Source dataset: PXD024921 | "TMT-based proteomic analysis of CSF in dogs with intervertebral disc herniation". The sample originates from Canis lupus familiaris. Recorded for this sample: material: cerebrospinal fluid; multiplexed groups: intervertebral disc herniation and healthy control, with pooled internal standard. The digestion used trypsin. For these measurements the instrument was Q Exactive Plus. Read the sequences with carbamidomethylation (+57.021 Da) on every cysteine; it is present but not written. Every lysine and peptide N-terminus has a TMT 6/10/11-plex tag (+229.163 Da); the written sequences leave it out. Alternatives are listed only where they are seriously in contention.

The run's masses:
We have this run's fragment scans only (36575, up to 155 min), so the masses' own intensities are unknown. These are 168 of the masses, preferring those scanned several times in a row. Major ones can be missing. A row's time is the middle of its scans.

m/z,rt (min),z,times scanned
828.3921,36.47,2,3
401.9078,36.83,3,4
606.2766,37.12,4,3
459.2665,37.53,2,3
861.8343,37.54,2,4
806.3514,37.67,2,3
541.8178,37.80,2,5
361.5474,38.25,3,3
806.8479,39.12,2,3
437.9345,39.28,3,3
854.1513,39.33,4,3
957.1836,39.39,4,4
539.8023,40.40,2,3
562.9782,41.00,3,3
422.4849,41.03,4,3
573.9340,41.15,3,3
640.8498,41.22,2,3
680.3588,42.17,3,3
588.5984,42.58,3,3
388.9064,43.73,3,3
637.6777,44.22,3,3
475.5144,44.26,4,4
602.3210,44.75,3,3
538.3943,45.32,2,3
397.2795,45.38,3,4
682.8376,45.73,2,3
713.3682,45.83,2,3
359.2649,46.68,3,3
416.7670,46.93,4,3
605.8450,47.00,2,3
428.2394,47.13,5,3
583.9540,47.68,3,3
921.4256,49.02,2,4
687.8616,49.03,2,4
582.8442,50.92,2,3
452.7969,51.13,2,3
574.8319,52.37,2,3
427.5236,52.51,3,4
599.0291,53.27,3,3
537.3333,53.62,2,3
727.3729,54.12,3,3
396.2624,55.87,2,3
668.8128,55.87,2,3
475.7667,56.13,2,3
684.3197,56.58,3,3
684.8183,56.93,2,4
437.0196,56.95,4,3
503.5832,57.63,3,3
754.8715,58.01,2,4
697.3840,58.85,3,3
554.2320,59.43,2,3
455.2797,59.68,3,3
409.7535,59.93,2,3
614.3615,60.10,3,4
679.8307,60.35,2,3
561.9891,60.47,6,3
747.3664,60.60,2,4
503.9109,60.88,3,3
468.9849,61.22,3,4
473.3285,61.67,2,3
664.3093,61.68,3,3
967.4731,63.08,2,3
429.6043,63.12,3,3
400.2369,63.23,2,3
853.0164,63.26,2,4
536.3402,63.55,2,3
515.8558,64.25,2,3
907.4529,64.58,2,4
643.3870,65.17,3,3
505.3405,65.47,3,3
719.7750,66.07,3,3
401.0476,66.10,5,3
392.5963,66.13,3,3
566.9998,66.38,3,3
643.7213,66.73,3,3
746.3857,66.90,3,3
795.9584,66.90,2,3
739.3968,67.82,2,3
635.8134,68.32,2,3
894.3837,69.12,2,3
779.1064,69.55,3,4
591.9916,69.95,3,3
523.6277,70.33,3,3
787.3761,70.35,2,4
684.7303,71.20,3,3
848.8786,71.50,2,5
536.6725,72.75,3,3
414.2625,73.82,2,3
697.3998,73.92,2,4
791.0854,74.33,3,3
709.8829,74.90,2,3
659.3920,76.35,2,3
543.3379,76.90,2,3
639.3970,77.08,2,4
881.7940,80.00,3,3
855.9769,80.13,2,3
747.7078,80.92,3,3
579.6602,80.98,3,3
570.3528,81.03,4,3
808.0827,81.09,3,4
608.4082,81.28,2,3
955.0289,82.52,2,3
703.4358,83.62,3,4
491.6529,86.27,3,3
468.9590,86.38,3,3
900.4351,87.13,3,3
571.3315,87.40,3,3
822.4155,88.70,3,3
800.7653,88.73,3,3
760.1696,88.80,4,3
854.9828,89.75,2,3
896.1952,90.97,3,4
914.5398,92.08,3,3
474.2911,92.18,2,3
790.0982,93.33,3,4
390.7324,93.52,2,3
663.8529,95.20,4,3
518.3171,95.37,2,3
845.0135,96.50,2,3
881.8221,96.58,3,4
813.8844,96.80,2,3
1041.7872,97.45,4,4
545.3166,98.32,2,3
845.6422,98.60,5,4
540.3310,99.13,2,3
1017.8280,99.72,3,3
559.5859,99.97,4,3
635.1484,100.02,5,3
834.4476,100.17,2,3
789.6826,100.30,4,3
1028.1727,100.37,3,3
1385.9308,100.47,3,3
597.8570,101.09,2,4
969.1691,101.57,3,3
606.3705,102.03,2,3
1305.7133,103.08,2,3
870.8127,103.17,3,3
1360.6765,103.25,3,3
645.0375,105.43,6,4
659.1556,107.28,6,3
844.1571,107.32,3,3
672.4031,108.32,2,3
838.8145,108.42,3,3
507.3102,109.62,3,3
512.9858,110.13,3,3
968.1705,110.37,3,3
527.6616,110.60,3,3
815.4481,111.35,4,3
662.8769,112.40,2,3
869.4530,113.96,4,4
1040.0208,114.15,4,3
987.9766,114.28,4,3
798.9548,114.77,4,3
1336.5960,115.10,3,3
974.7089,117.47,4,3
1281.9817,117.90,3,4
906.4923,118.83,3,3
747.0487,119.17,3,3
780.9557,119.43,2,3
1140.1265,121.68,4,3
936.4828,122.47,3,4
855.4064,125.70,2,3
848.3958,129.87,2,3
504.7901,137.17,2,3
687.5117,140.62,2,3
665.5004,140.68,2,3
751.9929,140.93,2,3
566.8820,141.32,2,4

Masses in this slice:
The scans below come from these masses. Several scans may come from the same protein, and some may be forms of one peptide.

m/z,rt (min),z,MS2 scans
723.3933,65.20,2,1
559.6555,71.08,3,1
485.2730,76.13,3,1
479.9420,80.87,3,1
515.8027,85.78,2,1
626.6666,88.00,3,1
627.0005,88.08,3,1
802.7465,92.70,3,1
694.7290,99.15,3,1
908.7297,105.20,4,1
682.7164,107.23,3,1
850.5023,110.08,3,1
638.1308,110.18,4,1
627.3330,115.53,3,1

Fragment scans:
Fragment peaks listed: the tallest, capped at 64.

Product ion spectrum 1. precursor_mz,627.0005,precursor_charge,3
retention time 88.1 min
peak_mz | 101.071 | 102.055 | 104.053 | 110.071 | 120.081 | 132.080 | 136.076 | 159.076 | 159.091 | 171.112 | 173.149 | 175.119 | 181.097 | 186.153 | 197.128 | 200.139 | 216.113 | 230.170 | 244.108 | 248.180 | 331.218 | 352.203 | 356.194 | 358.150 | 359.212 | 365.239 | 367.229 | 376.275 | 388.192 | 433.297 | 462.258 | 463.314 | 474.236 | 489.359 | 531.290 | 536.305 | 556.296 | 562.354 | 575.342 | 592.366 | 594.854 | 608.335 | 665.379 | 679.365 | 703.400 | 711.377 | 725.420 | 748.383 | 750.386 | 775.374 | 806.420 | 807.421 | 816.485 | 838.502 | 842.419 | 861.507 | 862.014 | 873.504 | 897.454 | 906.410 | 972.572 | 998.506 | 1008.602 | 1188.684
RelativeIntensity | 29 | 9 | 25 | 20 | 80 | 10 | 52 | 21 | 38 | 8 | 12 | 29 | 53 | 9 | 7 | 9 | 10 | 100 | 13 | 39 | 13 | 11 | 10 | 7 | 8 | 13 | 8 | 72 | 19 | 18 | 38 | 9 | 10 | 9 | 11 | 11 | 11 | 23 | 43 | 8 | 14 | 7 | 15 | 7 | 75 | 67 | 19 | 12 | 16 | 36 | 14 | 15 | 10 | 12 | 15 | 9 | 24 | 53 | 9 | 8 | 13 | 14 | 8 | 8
Candidate: TMLQIGVMPM[+15.9949]LNER as its M+1 isotope
Confidence: 90%
Other candidates: TMLQIGVMP[+15.9949]MLNER as its M+1 isotope, 5%
Source protein: a variant or close relative of Phospholipid transfer protein (PLTP, A0A8C0Q570)
Fragment annotation for the first candidate: 230.170 whole tag, 703.400 b4, 711.377 y6-CH4SO, 873.504 b6, 575.342 b3, 462.258 b2, 775.374 y6, 101.071 immonium Q, 175.119 y1, 104.053 immonium M, 388.192 y6^2, 842.419 y7-CH4SO, 998.506 y9-CH4SO, 331.218 b1, 972.572 b7, 531.290 y4, 356.194 y6-CH4SO^2, 816.485 b5, 102.055 immonium E, 906.410 y7

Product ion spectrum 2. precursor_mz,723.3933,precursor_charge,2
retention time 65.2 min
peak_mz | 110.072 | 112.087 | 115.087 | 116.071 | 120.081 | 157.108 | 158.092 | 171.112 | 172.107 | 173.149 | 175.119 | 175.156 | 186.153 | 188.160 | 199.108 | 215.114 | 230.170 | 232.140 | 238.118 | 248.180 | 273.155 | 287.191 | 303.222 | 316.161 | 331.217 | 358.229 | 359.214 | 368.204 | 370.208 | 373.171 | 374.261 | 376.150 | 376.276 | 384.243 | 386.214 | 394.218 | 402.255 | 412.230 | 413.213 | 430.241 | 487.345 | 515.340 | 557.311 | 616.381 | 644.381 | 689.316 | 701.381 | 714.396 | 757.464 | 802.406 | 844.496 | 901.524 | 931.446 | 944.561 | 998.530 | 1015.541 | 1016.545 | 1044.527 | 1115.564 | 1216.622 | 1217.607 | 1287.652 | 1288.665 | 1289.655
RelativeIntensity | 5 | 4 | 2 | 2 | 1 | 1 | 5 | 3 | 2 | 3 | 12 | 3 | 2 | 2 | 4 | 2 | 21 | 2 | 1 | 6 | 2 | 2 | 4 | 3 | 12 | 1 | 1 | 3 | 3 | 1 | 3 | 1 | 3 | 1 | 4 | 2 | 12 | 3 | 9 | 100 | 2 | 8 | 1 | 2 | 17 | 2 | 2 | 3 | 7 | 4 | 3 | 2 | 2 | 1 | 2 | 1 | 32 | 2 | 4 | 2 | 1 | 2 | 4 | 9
Candidate: TALELSGDPTGR
Confidence: 99%
Source protein: Phospholipid transfer protein (PLTP, A0A8C0Q570)
Fragment annotation: 430.241 y4, 1016.545 b8, 230.170 whole tag, 644.381 b4, 402.255 b2, 331.217 b1, 175.119 y1, 413.213 y4-NH3, 515.340 b3, 757.464 b5, 158.092 y1-NH3, 199.108 int PT, 303.222 a1, 1115.564 y11, 802.406 y8, 112.087 immonium R-NH3, 171.112 int PT-CO, 374.261 a2, 844.496 b6, 412.230 y4-H2O, 316.161 y3-NH3, 616.381 a4, 232.140 y2, 931.446 y9, 689.316 y7, 215.114 y2-NH3, 1044.527 y10, 487.345 a3, 901.524 b7, 998.530 b8-H2O, 373.171 int LSGD, 384.243 b2-H2O, 157.108 y1-H2O

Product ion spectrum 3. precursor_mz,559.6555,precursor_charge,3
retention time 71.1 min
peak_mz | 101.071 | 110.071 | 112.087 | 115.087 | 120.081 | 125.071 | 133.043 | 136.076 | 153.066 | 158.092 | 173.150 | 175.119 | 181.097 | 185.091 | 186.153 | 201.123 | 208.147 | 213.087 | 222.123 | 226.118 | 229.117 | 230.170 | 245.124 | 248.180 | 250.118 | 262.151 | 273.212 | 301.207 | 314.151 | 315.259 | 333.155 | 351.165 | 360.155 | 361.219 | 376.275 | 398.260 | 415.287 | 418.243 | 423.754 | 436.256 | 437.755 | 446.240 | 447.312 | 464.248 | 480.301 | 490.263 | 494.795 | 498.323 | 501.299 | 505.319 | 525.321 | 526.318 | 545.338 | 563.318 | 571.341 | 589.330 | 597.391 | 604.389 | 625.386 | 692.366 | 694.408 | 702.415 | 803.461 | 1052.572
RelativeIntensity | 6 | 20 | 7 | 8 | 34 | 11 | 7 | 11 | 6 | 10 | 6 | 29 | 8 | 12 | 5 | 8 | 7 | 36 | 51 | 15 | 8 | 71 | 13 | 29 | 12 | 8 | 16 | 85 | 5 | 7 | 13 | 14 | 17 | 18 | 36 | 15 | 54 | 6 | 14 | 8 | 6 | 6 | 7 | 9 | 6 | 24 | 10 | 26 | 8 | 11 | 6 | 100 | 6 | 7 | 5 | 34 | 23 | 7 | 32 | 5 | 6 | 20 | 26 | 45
Candidate: unassigned

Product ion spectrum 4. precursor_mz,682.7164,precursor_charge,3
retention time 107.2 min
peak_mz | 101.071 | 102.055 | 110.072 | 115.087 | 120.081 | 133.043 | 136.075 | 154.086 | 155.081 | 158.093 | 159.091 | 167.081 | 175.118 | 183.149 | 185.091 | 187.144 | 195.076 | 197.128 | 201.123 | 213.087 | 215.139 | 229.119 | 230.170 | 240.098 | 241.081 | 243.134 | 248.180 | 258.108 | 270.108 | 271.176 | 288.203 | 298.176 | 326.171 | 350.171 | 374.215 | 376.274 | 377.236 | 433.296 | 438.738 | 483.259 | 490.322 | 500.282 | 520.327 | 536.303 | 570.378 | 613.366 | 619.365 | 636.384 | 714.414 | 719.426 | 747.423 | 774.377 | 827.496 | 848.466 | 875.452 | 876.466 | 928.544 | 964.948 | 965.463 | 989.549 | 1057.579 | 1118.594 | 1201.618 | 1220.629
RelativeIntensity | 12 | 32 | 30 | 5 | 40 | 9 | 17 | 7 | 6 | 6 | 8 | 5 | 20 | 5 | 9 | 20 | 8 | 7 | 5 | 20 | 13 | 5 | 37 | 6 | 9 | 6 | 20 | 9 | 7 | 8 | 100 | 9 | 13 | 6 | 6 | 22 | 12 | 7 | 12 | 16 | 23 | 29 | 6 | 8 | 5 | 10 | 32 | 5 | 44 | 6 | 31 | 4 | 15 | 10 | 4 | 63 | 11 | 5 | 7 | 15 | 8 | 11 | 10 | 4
Candidate: FLEQELETITIPDLR
Confidence: 99%
Source protein: Phospholipid transfer protein (PLTP, A0A8C0Q570)
Fragment annotation: 288.203 y2, 876.466 b5, 714.414 y6, 120.081 immonium F, 230.170 whole tag, 102.055 immonium E, 619.365 b3, 747.423 b4, 500.282 y4, 490.322 b2, 175.118 y1, 187.144 int TI-CO, 213.087 int PD, 483.259 y4-NH3, 989.549 b6, 827.496 y7, 215.139 int TI, 326.171 int IPD, 101.071 immonium Q, 377.236 b1, 1118.594 b7, 928.544 y8, 1201.618 b8-H2O, 848.466 a5, 613.366 y5, 258.108 int EQ, 185.091 int PD-CO, 1057.579 y9, 271.176 y2-NH3, 197.128 int TI-H2O, 243.134 int LE, 158.093 y1-NH3, 719.426 a4, 240.098 int EQ-H2O, 229.119 int DL, 201.123 int DL-CO

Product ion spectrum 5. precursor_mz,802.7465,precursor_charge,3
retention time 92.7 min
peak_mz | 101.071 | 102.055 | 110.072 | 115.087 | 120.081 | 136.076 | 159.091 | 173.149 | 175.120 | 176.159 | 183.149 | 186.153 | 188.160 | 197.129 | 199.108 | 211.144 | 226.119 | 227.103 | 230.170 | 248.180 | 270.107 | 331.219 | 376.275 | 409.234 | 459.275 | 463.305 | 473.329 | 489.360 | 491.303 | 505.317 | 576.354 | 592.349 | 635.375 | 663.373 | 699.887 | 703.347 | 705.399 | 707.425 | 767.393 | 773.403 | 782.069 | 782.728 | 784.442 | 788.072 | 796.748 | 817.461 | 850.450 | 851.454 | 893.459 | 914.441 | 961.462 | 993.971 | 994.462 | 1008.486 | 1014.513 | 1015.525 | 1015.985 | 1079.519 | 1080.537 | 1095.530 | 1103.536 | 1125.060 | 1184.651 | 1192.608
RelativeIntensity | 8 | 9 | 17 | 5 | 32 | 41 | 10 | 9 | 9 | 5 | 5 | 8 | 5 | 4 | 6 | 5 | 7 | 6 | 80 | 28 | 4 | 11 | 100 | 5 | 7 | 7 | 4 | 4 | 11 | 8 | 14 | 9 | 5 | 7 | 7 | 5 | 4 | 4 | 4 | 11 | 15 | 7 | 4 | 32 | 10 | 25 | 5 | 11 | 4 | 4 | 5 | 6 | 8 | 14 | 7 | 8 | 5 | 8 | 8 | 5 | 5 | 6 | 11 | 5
Candidate: unknown

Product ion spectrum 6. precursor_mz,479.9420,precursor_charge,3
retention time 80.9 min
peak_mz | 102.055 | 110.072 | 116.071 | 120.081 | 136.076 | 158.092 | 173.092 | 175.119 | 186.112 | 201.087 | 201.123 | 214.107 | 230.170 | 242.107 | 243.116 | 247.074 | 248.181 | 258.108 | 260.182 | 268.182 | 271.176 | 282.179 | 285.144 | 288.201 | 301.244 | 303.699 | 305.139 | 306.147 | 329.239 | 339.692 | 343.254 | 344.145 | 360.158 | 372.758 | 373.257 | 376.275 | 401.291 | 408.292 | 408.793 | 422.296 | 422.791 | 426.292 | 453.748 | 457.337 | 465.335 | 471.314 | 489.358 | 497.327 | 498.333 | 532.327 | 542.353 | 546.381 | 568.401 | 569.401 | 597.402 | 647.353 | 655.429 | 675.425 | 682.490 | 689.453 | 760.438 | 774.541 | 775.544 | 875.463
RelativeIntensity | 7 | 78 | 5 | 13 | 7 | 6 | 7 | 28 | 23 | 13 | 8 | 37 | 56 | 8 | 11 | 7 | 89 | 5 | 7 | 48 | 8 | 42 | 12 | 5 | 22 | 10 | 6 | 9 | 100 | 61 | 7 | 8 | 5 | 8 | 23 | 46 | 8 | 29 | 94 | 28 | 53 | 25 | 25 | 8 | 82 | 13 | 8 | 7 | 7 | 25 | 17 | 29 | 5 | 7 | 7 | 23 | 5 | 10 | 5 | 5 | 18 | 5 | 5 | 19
Candidate: VPHDLDMLLR
Confidence: 99%
Source protein: Phospholipid transfer protein (PLTP, A0A8C0Q570)
Fragment annotation: 329.239 b1, 110.072 immonium H, 339.692 b4^2, 230.170 whole tag, 282.179 b3^2, 175.119 y1, 426.292 b2, 453.748 b6^2, 532.327 y4, 647.353 y5, 301.244 a1, 875.463 y7, 760.438 y6, 271.176 y2-NH3, 344.145 int DLD, 401.291 y3, 158.092 y1-NH3, 360.158 int LDM, 288.201 y2

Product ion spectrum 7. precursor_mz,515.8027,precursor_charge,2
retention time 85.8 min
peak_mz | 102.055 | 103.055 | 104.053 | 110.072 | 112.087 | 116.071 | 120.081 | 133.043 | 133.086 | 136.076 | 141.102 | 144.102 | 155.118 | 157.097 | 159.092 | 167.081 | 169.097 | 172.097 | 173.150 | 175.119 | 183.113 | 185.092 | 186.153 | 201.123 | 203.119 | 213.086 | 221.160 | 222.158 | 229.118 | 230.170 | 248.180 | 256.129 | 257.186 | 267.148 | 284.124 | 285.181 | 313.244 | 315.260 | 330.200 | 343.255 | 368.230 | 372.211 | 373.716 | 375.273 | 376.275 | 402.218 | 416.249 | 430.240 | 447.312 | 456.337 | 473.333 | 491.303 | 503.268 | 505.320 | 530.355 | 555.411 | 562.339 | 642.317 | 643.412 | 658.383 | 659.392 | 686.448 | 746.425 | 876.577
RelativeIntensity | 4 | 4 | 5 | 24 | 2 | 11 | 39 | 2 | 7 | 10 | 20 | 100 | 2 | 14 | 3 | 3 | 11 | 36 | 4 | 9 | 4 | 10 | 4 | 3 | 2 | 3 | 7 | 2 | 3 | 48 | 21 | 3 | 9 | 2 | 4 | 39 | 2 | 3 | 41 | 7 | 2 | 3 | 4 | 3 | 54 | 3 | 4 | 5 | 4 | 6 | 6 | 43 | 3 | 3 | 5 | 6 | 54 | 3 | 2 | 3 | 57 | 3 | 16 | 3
Candidate: no reliable match

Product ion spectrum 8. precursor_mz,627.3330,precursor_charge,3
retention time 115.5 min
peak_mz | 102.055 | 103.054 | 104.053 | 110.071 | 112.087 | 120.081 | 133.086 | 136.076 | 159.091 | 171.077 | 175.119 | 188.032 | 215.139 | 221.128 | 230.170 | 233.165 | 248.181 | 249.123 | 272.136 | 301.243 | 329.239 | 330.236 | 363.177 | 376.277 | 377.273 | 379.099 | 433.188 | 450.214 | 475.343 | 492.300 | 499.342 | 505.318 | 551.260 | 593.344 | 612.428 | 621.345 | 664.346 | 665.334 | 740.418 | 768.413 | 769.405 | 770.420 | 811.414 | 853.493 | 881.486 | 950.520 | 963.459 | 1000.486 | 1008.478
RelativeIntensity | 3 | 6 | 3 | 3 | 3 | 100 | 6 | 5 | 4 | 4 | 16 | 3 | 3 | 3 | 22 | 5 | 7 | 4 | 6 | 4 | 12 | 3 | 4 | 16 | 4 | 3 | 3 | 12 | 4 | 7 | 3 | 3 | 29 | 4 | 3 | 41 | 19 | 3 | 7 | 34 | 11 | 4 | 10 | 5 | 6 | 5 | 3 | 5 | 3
Candidate: VYEFLSTFITSGMR
Confidence: 99%
Source protein: Phospholipid transfer protein (PLTP, A0A8C0Q570)
Fragment annotation: 120.081 immonium F, 621.345 b3, 768.413 b4, 551.260 y5, 230.170 whole tag, 664.346 y6, 175.119 y1, 329.239 b1, 450.214 y4, 811.414 y7, 492.300 b2, 740.418 a4, 136.076 immonium Y, 950.520 b6-H2O, 301.243 a1, 363.177 y3, 249.123 int TF, 593.344 a3, 433.188 y4-NH3, 221.128 int TF-CO, 102.055 immonium E, 215.139 int IT, 104.053 immonium M, 112.087 immonium R-NH3

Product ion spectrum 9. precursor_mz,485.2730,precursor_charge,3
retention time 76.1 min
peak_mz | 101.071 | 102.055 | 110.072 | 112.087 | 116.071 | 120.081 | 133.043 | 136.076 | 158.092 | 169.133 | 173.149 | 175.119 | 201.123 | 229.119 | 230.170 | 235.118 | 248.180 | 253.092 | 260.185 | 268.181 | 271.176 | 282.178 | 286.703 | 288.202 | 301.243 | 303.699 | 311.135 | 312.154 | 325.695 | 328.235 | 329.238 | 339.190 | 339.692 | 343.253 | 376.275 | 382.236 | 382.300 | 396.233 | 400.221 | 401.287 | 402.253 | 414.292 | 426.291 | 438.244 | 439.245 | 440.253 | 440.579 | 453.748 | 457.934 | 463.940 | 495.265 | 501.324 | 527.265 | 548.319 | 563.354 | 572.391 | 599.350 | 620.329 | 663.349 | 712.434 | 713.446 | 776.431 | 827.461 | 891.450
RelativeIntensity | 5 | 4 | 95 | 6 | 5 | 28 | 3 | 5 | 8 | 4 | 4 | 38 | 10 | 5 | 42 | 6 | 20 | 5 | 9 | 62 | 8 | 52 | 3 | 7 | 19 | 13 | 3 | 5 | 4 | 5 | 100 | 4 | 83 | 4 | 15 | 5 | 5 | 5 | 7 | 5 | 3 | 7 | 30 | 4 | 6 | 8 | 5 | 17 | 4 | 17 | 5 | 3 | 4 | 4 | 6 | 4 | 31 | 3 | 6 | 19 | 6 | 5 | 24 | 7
Relative to scan 6, the neutral mass is about 15.99 Da heavier. The peaks in common include that scan's b1, b2, b3^2, b4^2, b6^2, y1, y2 and y3. Shifted by that mass: that scan's y4 to 548.319, y5 to 663.349, y6 to 776.431.
Candidate: VPHDLDM[+15.9949]LLR
Confidence: 99%
Source protein: Phospholipid transfer protein (PLTP, A0A8C0Q570)
Fragment annotation: 329.238 b1, 110.072 immonium H, 339.692 b4^2, 282.178 b3^2, 230.170 whole tag, 175.119 y1, 599.350 y5-CH4SO, 426.291 b2, 827.461 y7-CH4SO, 712.434 y6-CH4SO, 301.243 a1, 453.748 b6^2, 463.940 precursor-CH4SO^3, 201.123 int DL-CO, 158.092 y1-NH3, 271.176 y2-NH3, 288.202 y2, 663.349 y5, 235.118 int PH, 563.354 b3, 112.087 immonium R-NH3, 401.287 y3, 229.119 int DL, 396.233 b5^2, 776.431 y6, 253.092 int HD, 527.265 b7^2, 548.319 y4

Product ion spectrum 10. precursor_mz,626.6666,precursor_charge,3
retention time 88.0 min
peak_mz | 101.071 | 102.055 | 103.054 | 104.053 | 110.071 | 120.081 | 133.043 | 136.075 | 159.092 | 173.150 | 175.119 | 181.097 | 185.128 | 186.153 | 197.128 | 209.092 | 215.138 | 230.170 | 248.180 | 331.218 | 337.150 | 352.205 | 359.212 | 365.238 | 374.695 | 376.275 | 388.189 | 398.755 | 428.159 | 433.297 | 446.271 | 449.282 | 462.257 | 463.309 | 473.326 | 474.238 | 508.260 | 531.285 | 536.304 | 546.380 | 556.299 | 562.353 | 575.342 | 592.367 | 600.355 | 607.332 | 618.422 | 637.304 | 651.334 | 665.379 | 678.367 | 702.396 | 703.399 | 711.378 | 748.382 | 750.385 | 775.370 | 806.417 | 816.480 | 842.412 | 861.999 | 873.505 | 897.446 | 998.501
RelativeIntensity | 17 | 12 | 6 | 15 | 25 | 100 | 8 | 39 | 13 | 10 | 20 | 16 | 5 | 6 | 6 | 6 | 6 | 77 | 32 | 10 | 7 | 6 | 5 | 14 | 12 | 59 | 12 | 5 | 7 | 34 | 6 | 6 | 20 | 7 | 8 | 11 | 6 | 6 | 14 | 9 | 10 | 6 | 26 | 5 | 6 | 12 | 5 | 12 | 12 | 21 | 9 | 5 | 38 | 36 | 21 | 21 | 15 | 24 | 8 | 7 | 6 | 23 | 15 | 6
Candidate: TMLQIGVMPM[+15.9949]LNER
Confidence: 98%
Source protein: a variant or close relative of Phospholipid transfer protein (PLTP, A0A8C0Q570)
Fragment annotation: 230.170 whole tag, 703.399 b4, 711.378 y6-CH4SO, 575.342 b3, 873.505 b6, 462.257 b2, 175.119 y1, 101.071 immonium Q, 775.370 y6, 104.053 immonium M, 388.189 y6^2, 102.055 immonium E, 331.218 b1, 816.480 b5, 842.412 y7-CH4SO, 998.501 y9-CH4SO, 531.285 y4

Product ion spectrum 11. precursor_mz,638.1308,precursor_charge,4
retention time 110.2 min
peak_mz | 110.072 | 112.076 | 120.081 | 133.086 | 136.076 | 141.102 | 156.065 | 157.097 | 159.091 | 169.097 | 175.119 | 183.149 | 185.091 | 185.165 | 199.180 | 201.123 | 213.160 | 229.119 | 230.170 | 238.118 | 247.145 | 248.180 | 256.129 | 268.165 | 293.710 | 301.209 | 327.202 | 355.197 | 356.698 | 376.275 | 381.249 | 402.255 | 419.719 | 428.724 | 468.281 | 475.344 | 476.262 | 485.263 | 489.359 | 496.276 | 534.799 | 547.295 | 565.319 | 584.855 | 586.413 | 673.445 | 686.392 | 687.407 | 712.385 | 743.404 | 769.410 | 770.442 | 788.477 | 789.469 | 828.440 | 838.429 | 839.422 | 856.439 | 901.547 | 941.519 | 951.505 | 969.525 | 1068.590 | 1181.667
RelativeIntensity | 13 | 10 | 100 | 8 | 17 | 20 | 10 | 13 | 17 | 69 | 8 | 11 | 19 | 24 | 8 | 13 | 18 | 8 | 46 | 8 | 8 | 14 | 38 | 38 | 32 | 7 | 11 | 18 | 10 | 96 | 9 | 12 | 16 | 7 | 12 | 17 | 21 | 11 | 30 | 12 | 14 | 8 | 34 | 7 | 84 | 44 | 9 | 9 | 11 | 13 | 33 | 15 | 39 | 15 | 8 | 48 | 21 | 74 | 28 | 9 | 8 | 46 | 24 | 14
Candidate: ATYFGSIVLLSPAVIDSPLK
Confidence: 99%
Source protein: Phospholipid transfer protein (PLTP, A0A8C0Q570)
Fragment annotation: 120.081 immonium F, 376.275 y1, 586.413 y3, 856.439 b6, 169.097 int PA, 838.429 b6-H2O, 230.170 whole tag, 969.525 b7, 673.445 y4, 788.477 y5, 268.165 int PAV, 256.129 int SPA, 565.319 b3, 769.410 b5, 293.710 y3^2, 489.359 y2, 901.547 y6, 185.165 int IV-CO, 1068.590 b8, 141.102 int PA-CO, 185.091 int SP, 355.197 int SPAV, 213.160 int IV, 136.076 immonium Y, 1181.667 b9, 201.123 int SI, 157.097 int SP-CO, 496.276 int PAVID, 402.255 b2, 712.385 b4, 381.249 int PAVI, 238.118 int SPA-H2O, 229.119 int ID, 951.505 b7-H2O, 828.440 a6, 301.209 b1, 584.855 y9^2

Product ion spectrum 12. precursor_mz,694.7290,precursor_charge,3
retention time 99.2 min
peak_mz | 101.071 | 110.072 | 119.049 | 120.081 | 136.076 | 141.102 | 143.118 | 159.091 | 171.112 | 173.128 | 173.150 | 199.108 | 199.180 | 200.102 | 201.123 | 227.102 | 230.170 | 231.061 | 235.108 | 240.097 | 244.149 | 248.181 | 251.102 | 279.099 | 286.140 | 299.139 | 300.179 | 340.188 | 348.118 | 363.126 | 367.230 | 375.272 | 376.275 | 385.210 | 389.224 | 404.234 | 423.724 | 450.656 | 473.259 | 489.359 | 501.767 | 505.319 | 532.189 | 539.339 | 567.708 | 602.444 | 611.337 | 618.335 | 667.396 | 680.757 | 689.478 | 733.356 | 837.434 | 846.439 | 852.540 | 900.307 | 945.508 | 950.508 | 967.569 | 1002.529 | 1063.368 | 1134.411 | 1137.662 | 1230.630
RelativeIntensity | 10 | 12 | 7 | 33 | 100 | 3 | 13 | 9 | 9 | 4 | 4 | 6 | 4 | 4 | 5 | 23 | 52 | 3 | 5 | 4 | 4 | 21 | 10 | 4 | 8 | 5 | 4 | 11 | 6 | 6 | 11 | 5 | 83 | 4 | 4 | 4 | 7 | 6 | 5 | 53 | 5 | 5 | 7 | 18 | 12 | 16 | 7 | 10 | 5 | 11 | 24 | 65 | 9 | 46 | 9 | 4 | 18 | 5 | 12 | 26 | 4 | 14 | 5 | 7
Candidate: SSVDDLVGIDYSLLK
Confidence: 99%
Source protein: Phospholipid transfer protein (PLTP, A0A8C0Q570)
Fragment annotation: 136.076 immonium Y, 376.275 y1, 733.356 b5, 489.359 y2, 230.170 whole tag, 846.439 b6, 1002.529 b8, 689.478 y4, 945.508 b7, 602.444 y3, 143.118 int GI-CO, 967.569 y6, 251.102 int YS, 618.335 b4, 852.540 y5, 171.112 int GI, 286.140 int GID, 1230.630 b10, 1137.662 y8, 201.123 int SL, 385.210 int DLVG, 404.234 b2, 173.128 int SL-CO, 279.099 int DY, 231.061 int DD

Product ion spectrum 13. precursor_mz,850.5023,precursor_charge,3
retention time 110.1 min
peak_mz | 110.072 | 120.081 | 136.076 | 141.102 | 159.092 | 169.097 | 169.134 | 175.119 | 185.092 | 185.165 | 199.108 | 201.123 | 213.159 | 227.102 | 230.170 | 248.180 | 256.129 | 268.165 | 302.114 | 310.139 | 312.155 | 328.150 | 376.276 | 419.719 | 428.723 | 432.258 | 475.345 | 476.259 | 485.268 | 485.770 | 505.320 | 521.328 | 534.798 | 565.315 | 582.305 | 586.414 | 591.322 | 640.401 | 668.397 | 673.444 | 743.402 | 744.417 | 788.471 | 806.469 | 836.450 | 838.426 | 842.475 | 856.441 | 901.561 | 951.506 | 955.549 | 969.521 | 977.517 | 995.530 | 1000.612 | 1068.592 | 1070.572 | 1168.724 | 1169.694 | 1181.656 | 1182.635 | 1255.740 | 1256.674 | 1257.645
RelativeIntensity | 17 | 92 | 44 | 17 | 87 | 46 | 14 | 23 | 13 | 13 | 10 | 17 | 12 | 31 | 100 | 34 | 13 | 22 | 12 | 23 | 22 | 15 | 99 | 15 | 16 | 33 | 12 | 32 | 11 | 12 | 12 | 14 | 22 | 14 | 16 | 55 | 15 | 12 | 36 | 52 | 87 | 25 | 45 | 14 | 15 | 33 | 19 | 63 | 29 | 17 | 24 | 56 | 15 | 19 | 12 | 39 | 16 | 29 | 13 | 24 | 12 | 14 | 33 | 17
Same neutral mass as scan 11, at another charge and at about the same time. Shared peaks include that scan's b7, b8, b9, y1, y3, y4, y5 and y6.
Candidate: ATYFGSIVLLSPAVIDSPLK
Confidence: 99%
Source protein: Phospholipid transfer protein (PLTP, A0A8C0Q570)
Fragment annotation: 230.170 whole tag, 376.276 y1, 120.081 immonium F, 856.441 b6, 969.521 b7, 586.414 y3, 673.444 y4, 788.471 y5, 136.076 immonium Y, 1068.592 b8, 838.426 b6-H2O, 1168.724 y9, 901.561 y6, 1181.656 b9, 268.165 int PAV, 951.506 b7-H2O, 565.315 b3, 1255.740 y10, 256.129 int SPA, 1000.612 y7

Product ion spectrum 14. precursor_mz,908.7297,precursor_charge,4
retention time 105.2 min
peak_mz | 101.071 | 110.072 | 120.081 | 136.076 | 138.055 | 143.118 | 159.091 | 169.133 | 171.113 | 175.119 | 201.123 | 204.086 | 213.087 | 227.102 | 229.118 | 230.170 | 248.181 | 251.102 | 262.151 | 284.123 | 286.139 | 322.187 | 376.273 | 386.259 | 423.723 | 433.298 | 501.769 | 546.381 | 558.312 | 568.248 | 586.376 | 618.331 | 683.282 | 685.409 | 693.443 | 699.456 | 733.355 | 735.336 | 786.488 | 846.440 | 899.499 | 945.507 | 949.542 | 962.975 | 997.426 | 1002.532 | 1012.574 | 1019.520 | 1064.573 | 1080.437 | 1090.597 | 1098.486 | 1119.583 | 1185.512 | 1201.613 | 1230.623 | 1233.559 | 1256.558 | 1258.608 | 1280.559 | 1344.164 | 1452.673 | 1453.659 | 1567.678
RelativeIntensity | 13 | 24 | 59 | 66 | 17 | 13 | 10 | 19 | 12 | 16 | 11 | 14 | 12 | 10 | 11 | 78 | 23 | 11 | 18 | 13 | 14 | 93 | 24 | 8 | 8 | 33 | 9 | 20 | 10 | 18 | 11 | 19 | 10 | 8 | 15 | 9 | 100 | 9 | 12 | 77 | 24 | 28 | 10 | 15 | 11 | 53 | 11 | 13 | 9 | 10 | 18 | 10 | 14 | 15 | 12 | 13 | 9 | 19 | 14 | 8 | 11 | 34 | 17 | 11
Candidate: SSVDDLVGIDYSLLKDPVASTSNLDMDFR as its M+1 isotope
Confidence: 90%
Source protein: Phospholipid transfer protein (PLTP, A0A8C0Q570)
Fragment annotation: 733.355 b5, 322.187 y2, 230.170 whole tag, 846.440 b6, 136.076 immonium Y, 120.081 immonium F, 1002.532 b8, 1452.673 y13, 945.507 b7, 618.331 b4, 1256.558 y11, 568.248 y4, 175.119 y1, 1185.512 y10, 962.975 y15^2, 1258.608 y20^2, 286.139 int GID, 1119.583 y18^2, 143.118 int GI-CO, 1230.623 b10, 1019.520 y16^2, 213.087 int DP, 171.113 int GI, 201.123 int SL, 229.118 int DL, 586.376 int LKD, 251.102 int YS, 1567.678 y14, 997.426 y8, 683.282 y5, 1098.486 y9, 699.456 int LLKD

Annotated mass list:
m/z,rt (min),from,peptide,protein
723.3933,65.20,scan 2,TALELSGDPTGR,PLTP
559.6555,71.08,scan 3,unlabelled,-
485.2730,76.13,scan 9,VPHDLDM[+15.9949]LLR,PLTP
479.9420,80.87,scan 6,VPHDLDMLLR,PLTP
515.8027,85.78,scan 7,unlabelled,-
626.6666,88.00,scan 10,TMLQIGVMPM[+15.9949]LNER,a variant or close relative of PLTP
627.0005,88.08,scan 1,TMLQIGVMPM[+15.9949]LNER as its M+1 isotope (site uncertain),a variant or close relative of PLTP
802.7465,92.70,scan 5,unlabelled,-
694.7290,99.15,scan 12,SSVDDLVGIDYSLLK,PLTP
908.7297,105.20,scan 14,SSVDDLVGIDYSLLKDPVASTSNLDMDFR as its M+1 isotope,PLTP
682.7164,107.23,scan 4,FLEQELETITIPDLR,PLTP
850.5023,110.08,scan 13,ATYFGSIVLLSPAVIDSPLK,PLTP
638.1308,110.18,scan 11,ATYFGSIVLLSPAVIDSPLK,PLTP
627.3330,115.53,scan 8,VYEFLSTFITSGMR,PLTP

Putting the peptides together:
- Scans 1, 2, 4, 6, 8, 9, 10, 11, 12, 13 and 14: 8 peptides of Phospholipid transfer protein (PLTP, A0A8C0Q570) or of its close relatives.